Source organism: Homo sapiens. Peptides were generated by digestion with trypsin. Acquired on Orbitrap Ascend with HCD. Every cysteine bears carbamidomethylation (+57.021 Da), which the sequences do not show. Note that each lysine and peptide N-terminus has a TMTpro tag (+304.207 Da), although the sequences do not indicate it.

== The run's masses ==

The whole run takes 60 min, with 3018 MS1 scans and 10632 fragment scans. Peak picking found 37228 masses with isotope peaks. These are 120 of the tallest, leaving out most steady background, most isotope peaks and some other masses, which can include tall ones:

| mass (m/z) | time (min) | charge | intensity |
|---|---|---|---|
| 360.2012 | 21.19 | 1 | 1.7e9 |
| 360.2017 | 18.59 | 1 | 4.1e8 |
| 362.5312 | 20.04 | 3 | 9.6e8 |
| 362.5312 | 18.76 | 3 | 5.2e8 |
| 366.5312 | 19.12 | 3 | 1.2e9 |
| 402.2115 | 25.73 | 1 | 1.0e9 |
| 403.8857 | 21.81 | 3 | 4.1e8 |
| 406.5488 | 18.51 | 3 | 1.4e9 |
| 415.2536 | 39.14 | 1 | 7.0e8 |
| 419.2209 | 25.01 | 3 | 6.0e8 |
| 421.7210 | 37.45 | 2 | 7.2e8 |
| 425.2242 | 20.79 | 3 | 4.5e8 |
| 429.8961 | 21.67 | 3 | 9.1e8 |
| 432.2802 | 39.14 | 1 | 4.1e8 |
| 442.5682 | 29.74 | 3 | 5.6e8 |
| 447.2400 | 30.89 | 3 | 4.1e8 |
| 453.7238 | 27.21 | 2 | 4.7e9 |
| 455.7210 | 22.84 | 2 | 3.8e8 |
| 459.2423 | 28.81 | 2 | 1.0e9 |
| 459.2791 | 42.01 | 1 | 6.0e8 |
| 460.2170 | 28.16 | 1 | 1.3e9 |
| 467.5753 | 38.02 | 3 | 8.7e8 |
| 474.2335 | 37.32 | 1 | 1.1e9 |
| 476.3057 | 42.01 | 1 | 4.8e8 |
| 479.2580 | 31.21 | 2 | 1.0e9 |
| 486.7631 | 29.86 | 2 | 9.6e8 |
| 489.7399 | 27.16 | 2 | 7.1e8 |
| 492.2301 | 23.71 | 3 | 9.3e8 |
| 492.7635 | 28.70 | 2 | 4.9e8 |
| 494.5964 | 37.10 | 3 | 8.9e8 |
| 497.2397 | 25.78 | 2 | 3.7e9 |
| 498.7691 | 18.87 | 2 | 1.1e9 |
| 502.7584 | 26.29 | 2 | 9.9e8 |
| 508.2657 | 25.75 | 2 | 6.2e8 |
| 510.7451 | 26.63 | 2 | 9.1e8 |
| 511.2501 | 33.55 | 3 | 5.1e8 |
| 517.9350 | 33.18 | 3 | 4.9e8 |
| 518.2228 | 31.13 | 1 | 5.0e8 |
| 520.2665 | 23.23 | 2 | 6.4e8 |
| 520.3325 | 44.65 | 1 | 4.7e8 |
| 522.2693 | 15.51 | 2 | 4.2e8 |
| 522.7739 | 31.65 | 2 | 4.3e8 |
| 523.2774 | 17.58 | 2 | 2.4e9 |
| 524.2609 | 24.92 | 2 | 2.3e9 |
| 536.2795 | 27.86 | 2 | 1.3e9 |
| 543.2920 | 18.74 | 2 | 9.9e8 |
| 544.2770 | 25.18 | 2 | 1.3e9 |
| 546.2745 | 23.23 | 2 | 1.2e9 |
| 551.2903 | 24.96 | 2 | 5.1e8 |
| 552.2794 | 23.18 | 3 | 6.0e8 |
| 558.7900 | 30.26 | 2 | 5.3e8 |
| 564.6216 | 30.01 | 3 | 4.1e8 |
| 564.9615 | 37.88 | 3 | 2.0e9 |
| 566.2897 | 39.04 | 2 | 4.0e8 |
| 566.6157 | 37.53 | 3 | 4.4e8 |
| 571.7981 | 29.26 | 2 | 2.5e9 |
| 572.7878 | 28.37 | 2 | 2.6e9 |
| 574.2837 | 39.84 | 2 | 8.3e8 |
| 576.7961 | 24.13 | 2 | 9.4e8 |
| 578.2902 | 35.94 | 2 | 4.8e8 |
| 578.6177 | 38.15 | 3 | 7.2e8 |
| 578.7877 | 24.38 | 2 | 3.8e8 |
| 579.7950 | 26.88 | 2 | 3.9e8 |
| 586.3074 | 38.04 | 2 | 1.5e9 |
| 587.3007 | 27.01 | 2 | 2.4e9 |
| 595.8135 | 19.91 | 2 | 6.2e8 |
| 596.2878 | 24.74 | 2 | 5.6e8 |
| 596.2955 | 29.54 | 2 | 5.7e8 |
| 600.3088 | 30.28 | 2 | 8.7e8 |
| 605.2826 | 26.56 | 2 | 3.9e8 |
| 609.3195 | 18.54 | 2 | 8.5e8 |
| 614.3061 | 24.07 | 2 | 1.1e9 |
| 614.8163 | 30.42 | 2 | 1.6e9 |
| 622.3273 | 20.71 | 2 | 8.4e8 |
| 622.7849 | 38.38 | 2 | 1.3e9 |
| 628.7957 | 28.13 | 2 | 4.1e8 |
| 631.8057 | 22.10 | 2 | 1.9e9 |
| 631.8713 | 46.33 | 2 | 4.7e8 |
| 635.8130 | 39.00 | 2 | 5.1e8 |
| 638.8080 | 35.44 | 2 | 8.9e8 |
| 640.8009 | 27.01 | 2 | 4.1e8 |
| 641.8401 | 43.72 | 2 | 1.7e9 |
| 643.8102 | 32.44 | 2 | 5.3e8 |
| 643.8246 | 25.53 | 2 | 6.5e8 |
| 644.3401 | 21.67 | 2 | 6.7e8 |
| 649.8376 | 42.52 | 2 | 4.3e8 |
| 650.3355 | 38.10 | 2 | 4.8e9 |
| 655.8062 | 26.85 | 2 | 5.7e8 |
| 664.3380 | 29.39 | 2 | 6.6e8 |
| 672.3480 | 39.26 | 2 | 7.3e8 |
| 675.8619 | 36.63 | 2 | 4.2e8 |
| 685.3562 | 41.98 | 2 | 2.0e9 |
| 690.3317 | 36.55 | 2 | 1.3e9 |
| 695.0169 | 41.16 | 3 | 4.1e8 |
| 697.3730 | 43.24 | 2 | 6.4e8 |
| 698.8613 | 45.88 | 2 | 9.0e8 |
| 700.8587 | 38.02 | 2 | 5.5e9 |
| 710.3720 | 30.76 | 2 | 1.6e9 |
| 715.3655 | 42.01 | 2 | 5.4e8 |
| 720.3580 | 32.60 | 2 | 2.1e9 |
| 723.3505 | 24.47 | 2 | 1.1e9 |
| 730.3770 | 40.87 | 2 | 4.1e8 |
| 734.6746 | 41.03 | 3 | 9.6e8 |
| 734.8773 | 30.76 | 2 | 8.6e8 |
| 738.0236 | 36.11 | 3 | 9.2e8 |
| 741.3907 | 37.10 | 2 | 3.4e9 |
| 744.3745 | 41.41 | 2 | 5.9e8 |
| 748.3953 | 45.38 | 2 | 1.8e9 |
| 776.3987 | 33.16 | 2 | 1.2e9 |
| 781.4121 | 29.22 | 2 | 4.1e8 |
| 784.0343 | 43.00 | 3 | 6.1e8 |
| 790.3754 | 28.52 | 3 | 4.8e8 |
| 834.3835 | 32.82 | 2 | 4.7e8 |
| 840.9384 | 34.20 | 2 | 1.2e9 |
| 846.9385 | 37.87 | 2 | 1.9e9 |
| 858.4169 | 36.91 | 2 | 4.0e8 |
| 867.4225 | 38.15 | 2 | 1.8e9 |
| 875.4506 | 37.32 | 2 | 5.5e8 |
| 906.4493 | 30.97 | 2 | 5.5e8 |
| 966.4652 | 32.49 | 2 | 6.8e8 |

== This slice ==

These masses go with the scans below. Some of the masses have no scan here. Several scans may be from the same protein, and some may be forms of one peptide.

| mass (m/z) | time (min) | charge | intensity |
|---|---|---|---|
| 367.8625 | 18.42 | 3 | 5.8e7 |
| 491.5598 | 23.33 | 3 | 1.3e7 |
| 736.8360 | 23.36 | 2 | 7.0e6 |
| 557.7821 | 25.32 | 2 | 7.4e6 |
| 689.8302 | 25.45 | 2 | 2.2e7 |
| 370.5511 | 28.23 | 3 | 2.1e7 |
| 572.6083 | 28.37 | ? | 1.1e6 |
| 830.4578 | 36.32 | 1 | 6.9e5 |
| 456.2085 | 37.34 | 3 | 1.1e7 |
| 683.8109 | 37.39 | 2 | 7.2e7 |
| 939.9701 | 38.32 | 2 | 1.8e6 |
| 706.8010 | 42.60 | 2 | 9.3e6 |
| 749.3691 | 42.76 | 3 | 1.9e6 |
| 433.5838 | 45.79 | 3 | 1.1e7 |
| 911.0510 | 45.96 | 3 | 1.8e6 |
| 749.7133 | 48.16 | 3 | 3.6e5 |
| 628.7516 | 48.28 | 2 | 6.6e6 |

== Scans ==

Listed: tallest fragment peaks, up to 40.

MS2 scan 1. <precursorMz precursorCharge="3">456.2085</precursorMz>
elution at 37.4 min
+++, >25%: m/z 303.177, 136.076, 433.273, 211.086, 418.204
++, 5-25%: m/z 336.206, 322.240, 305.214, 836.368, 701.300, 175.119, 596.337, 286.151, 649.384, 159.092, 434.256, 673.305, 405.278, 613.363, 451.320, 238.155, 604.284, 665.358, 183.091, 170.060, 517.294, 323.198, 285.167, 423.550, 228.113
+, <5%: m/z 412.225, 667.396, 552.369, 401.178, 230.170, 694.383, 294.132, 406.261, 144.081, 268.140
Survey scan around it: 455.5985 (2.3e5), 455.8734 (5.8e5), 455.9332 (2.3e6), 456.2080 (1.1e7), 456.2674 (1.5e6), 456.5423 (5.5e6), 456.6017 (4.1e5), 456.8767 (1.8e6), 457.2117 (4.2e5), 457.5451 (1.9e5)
Fragment ions:
Imm-Y 136.076
Imm-W 159.092
y1 175.119
y2-18 285.167
y2-17 286.151
y4-17^2 294.132
y2 303.177
whole tag 305.214
y3-17 401.178
a1 405.278
y3 418.204
prec-98^3 423.550
b1 433.273
b2 596.337
y4 604.284
b3-98 665.358
y5-98 673.305
y6-98 836.368
Hits:
1. QYS(ph)WDQR, probability 99%
From: Protein XRP2 (RP2, O75695)

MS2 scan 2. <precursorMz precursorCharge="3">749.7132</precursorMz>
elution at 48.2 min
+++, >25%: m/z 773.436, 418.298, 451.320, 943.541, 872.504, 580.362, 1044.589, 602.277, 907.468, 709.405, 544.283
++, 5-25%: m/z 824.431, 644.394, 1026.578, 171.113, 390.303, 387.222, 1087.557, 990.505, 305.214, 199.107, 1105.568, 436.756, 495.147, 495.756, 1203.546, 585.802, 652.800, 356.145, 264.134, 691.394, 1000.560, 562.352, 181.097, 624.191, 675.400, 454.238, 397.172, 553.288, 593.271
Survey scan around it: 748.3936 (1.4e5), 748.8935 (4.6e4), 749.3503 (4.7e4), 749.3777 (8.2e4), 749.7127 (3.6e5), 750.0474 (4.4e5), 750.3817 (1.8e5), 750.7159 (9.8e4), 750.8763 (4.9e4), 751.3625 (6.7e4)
Fragment ions:
internal VA 171.113
internal TP-18 181.097
internal TP 199.107
whole tag 305.214
internal PEE 356.145
a1 390.303
b1 418.298
y1 451.320
y5-98^2 454.238
internal PTT(ph)D 495.147
y7-98^2 553.288
y2-18 562.352
y2 580.362
y7-18^2 593.271
y7^2 602.277
internal PTT(ph)DE 624.191
b3 644.394
y8^2 652.800
y3-18 691.394
y3 709.405
b4 773.436
y4 824.431
b5 872.504
y5-98 907.468
b6 943.541
b7-18 1026.578
b7 1044.589
y7-98 1105.568
y7 1203.546
Hits:
1. LPEEVATPTT(ph)DEEK, probability 95%
From: DNA-directed RNA polymerase I subunit RPA1 (POLR1A, O95602)

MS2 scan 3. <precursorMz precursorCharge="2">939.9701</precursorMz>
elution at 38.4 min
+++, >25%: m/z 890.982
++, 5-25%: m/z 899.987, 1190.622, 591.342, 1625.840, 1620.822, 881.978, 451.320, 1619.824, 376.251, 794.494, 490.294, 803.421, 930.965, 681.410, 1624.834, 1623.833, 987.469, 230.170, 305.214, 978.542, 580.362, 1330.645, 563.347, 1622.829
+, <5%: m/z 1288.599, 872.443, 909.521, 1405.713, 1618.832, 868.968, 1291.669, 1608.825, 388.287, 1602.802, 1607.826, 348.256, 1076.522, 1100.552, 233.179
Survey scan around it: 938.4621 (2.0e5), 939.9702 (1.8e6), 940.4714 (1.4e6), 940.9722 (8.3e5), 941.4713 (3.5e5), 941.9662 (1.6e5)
Fragment ions:
whole tag 305.214
a1 348.256
b1 376.251
y1 451.320
b2 490.294
a3 563.347
y2 580.362
b3 591.342
y3 681.410
y4 794.494
b5 803.421
b6-98 872.443
prec-98^2 890.982
y5 909.521
prec-18^2 930.965
y6-98 978.542
b7-98 987.469
y6 1076.522
b8-98 1100.552
y8-98 1190.622
y8 1288.599
y9-98 1291.669
b10-98 1330.645
y10-98 1405.713
Hits:
1. ANTPDS(ph)DITEK, probability 99%
From: SWI/SNF-related matrix-associated actin-dependent regulator of chromatin subfamily A containing DEAD/H box 1 (SMARCAD1, Q9H4L7)

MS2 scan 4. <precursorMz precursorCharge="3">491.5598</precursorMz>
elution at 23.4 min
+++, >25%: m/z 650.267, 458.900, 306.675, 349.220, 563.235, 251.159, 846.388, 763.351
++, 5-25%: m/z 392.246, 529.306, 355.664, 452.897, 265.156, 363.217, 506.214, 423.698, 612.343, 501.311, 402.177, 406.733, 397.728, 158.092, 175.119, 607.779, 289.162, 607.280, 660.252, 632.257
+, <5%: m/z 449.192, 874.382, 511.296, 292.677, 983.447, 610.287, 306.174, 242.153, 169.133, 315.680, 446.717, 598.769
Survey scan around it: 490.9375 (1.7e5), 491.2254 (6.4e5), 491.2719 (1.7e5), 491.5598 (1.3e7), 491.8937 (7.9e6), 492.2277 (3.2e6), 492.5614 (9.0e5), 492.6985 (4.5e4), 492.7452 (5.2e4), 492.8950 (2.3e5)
Fragment ions:
y1-17 158.092
y1 175.119
b2^2 265.156
y3 289.162
b3-98^2 306.675
b3^2 355.664
b4-98^2 363.217
b1 392.246
b5-98^2 406.733
y9-98^2 423.698
b5-18^2 446.717
y4 449.192
prec-98^3 458.900
a2 501.311
y5 506.214
b2-18 511.296
b2 529.306
y6 563.235
b3-98 612.343
y7-18 632.257
y7 650.267
y8 763.351
y9-98 846.388
y10-98 983.447
Hits:
1. SHT(ph)LSGGCGGR, probability 99%
From: Insulin receptor substrate 2 (IRS2, Q9Y4H2)

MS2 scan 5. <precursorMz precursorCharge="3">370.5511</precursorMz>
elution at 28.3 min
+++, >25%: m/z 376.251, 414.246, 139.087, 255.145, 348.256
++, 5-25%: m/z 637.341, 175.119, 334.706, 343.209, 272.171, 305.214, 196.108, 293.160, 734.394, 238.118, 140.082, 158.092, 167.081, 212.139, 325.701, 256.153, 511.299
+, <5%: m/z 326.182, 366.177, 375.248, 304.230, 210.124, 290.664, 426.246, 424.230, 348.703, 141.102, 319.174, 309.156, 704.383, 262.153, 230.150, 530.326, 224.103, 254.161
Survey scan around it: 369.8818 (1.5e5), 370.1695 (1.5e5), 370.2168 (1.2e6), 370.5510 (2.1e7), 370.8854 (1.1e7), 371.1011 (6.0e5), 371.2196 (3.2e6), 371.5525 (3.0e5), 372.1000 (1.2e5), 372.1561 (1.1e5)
Fragment ions:
y1-17 158.092
y1 175.119
y2-18 254.161
y2-17 255.145
y5^2 262.153
y2 272.171
y6^2 290.664
whole tag 305.214
y4 426.246
b3 530.326
Hits:
1. GAPGPPGPR, probability 65%
2. AGPGPPGPR, probability 15%
Two adjacent residues could be the other way round.
From: Scavenger receptor class A member 3 (SCARA3, Q6AZY7), if the peptide is right

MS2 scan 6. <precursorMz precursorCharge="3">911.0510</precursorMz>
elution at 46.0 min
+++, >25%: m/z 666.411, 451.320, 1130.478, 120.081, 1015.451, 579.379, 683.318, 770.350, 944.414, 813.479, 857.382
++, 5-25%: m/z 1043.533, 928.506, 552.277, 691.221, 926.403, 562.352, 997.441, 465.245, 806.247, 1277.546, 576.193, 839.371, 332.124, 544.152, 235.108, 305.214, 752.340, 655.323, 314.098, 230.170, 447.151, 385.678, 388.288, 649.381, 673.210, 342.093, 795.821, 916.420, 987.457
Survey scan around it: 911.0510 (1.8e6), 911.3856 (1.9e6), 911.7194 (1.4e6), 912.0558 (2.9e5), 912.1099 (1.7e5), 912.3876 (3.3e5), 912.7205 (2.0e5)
Fragment ions:
Imm-F 120.081
internal FS 235.108
whole tag 305.214
y1 451.320
b1 465.245
b2 552.277
y2-17 562.352
y2 579.379
y3-17 649.381
a3 655.323
y3 666.411
b3 683.318
b4-18 752.340
b4 770.350
y4 813.479
b5-18 839.371
b5 857.382
a6 916.420
b6-18 926.403
y5 928.506
b6 944.414
a7 987.457
b7-18 997.441
b7 1015.451
y6 1043.533
b8 1130.478
b9 1277.546
Hits:
1. CSMSSSADFS(ph)DEDDFSQK, probability 99%
From: Isoform 6 of Dystonin (DST, Q03001-11)

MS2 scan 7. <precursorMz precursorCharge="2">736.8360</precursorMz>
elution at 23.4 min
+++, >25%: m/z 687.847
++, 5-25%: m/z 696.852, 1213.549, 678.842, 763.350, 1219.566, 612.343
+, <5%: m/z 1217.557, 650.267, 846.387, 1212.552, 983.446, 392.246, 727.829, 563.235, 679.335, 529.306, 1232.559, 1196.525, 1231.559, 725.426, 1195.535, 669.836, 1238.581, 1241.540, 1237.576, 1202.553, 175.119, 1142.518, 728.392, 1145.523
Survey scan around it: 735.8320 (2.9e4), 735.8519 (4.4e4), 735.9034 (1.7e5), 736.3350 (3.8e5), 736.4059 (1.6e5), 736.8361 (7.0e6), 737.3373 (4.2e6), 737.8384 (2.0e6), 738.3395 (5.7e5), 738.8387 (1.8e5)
Same neutral mass as scan 4, in a different charge state and at about the same time. The peaks in common include scan 4's b1, b2, y1, y6, y7 and y8.
Fragment ions:
y1 175.119
b1 392.246
b2 529.306
y6 563.235
b3-98 612.343
y7 650.267
prec-98^2 687.847
b4-98 725.426
prec-18^2 727.829
y8 763.350
y9-98 846.387
y10-98 983.446
b9 1241.540
Hits:
1. SHT(ph)LSGGCGGR, probability 99%
From: Insulin receptor substrate 2 (IRS2, Q9Y4H2)

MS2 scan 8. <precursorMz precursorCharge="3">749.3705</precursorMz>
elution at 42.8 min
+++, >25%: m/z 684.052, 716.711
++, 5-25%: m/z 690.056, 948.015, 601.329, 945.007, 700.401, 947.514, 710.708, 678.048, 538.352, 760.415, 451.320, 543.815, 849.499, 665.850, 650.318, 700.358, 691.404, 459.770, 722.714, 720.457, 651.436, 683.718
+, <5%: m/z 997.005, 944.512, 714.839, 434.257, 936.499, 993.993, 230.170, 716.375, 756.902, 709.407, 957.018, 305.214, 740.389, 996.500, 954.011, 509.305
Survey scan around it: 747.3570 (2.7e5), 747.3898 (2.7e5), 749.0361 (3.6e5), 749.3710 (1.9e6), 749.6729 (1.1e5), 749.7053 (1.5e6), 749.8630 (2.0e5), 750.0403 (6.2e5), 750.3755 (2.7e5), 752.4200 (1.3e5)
Fragment ions:
whole tag 305.214
b1 434.257
y1 451.320
b6^2 459.770
b7^2 509.305
y2 538.352
b8-98^2 543.815
b9-98^2 601.329
b9^2 650.318
y3 651.436
b10-98^2 665.850
b10^2 714.839
prec-98^3 716.711
y4-98 720.457
y5-98 849.499
Hits:
1. EGALSRVS(ph)DES(ph)LSK, probability 95%
From: Sodium-dependent phosphate transporter 2 (SLC20A2, Q08357)

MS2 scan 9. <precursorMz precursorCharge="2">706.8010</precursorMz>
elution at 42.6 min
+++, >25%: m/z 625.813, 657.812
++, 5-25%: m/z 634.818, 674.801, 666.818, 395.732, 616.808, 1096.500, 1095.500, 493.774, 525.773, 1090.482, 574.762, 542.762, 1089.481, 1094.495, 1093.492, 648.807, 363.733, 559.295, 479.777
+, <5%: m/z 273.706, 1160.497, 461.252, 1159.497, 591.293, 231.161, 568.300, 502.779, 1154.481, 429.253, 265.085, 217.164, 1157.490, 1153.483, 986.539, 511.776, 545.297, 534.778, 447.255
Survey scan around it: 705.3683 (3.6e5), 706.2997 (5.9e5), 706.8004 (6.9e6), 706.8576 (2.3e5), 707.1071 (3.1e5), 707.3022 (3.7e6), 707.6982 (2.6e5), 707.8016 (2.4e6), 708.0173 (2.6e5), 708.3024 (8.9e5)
Fragment ions:
y2 265.085
b4-98^2 395.732
b5-98^2 461.252
b6-98^2 525.773
b6^2 574.762
b7-98^2 591.293
prec-98^2 657.812
prec-64^2 674.801
Hits:
1. RLM(ox)S(ph)MEMD, probability 85%
2. RLMS(ph)M(ox)EMD, probability 15%
The site of the modification is ambiguous.
From: Prostaglandin F2 receptor negative regulator (PTGFRN, Q9P2B2)

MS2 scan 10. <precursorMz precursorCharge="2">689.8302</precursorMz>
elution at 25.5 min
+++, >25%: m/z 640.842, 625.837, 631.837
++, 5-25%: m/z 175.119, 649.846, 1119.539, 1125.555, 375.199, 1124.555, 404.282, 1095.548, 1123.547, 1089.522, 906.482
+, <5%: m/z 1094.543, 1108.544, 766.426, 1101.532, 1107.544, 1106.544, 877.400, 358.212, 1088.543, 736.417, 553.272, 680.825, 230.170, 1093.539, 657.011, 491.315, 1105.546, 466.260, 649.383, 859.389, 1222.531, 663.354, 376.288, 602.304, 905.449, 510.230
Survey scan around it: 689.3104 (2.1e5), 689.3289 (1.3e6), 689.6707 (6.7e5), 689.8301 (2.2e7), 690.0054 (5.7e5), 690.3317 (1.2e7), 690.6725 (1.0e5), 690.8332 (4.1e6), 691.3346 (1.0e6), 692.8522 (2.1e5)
Fragment ions:
y1 175.119
y3 375.199
a1 376.288
b1 404.282
b2 491.315
prec-98^2 640.842
b4 649.383
prec-18^2 680.825
b5 736.417
y9-98 877.400
b7-98 906.482
Hits:
1. VSSASS(ph)TAER, probability 50%
2. VSSASST(ph)AER, probability 45%
The site of the modification is ambiguous.
From: Afadin (AFDN, P55196)

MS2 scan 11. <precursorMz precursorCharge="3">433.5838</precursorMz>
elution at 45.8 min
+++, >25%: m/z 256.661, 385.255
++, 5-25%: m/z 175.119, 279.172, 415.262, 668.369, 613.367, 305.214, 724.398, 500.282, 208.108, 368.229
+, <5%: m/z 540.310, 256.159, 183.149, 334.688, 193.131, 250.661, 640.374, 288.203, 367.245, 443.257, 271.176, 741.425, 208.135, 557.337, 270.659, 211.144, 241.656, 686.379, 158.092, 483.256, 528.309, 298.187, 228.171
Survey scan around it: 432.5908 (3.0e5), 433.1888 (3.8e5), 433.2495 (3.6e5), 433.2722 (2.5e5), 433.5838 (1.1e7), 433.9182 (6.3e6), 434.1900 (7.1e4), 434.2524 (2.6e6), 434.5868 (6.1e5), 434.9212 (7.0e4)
Fragment ions: no assignments
Hits: not identified

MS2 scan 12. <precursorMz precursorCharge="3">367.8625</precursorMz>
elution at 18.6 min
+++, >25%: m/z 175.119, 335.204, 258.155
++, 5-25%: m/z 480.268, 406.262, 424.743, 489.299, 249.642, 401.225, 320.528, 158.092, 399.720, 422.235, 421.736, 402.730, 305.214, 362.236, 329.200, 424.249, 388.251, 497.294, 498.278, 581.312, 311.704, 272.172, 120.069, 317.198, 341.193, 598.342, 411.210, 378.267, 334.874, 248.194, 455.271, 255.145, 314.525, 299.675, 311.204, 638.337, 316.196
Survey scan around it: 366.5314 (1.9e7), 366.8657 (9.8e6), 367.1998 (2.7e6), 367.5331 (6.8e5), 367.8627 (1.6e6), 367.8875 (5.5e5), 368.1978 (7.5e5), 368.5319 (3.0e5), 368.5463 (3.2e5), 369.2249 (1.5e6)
Fragment ions: no assignments
Hits: none found

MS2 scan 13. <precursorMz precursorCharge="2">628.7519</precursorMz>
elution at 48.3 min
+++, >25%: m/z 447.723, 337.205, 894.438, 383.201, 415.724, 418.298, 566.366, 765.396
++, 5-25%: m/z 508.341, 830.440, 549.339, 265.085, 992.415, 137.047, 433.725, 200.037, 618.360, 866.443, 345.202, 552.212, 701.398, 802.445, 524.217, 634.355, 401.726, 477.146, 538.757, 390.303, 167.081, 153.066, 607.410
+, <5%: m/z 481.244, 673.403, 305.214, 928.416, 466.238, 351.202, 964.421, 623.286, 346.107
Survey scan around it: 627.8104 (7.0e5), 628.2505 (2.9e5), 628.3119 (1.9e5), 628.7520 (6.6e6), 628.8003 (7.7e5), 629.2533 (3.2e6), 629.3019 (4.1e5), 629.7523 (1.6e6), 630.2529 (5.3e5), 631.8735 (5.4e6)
Fragment ions:
y2 265.085
whole tag 305.214
a1 390.303
b1 418.298
b2 549.339
b3-98 618.360
b4-98 765.396
b5-98 894.438
b5-64 928.416
a5 964.421
b5 992.415
Hits:
1. LMS(ph)M(ox)EMD, probability 95%
From: Prostaglandin F2 receptor negative regulator (PTGFRN, Q9P2B2)

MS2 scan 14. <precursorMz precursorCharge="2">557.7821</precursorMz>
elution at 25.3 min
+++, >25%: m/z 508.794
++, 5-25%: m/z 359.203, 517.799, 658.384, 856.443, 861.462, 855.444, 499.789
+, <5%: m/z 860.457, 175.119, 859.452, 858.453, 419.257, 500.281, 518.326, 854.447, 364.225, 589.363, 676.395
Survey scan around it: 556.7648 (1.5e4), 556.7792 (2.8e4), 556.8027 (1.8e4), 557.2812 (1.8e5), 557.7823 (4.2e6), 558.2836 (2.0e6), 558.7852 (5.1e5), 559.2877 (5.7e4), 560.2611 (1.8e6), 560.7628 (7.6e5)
Fragment ions:
y1 175.119
y3 359.203
b1 419.257
prec-98^2 508.794
b2 518.326
b3 589.363
b4-98 658.384
Hits:
1. NVAS(ph)PSR, probability 90%
2. NVASPS(ph)R, probability 10%
The site of the modification is ambiguous.
From: Dynamin-like GTPase OPA1, mitochondrial (OPA1, O60313)

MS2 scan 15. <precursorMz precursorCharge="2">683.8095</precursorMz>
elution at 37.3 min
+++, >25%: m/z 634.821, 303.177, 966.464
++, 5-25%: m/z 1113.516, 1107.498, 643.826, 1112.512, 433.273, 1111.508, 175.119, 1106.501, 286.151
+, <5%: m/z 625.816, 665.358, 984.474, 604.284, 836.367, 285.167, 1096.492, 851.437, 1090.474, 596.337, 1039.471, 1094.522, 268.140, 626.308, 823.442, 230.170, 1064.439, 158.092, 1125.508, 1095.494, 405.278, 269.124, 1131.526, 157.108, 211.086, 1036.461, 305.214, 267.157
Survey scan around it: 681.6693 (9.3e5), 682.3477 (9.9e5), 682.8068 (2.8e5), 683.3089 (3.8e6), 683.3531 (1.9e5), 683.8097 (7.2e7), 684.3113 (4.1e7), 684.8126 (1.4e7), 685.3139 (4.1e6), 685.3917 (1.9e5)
The same neutral mass as scan 1, at another charge and at about the same time. The peaks in common include scan 1's b1, b2, y1, y2 and y4.
Fragment ions:
y1-18 157.108
y1-17 158.092
y1 175.119
y2-18 285.167
y2-17 286.151
y2 303.177
whole tag 305.214
a1 405.278
b1 433.273
b2 596.337
y4 604.284
prec-98^2 634.821
b3-98 665.358
y6-98 836.367
b4-98 851.437
b5-98 966.464
b5 1064.439
b6-98 1094.522
Hits:
1. QYS(ph)WDQR, probability 99%
From: Protein XRP2 (RP2, O75695)

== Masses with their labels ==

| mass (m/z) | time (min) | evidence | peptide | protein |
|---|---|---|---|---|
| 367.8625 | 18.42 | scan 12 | not assigned | - |
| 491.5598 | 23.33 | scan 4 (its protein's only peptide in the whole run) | SHT(ph)LSGGCGGR | IRS2 (rests on one peptide) |
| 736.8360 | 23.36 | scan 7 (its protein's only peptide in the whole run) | SHT(ph)LSGGCGGR | IRS2 (rests on one peptide) |
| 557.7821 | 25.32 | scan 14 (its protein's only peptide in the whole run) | NVAS(ph)PSR (site uncertain) | OPA1 (rests on one peptide) |
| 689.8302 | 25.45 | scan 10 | VSSASS(ph)TAER (site uncertain) | AFDN |
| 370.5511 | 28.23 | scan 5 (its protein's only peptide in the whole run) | GAPGPPGPR (uncertain) | SCARA3, if the peptide is right (rests on one peptide) |
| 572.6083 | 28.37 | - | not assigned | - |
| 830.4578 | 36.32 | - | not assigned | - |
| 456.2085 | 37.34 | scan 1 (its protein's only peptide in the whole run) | QYS(ph)WDQR | RP2 (rests on one peptide) |
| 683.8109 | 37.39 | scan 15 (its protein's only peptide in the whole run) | QYS(ph)WDQR | RP2 (rests on one peptide) |
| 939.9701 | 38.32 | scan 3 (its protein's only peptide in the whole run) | ANTPDS(ph)DITEK | SMARCAD1 (rests on one peptide) |
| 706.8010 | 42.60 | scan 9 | RLM(ox)S(ph)MEMD (site uncertain) | PTGFRN |
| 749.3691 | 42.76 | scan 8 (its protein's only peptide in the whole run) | EGALSRVS(ph)DES(ph)LSK | SLC20A2 (rests on one peptide) |
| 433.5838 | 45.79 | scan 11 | not assigned | - |
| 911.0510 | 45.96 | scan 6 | CSMSSSADFS(ph)DEDDFSQK | DST |
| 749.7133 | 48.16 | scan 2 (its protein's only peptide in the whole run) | LPEEVATPTT(ph)DEEK | POLR1A (rests on one peptide) |
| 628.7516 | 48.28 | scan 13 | LMS(ph)M(ox)EMD | PTGFRN |

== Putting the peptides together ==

- Scans 9 and 13: 2 peptides of Prostaglandin F2 receptor negative regulator (PTGFRN, Q9P2B2). These scans cover residues 872-879 of its 879 residues.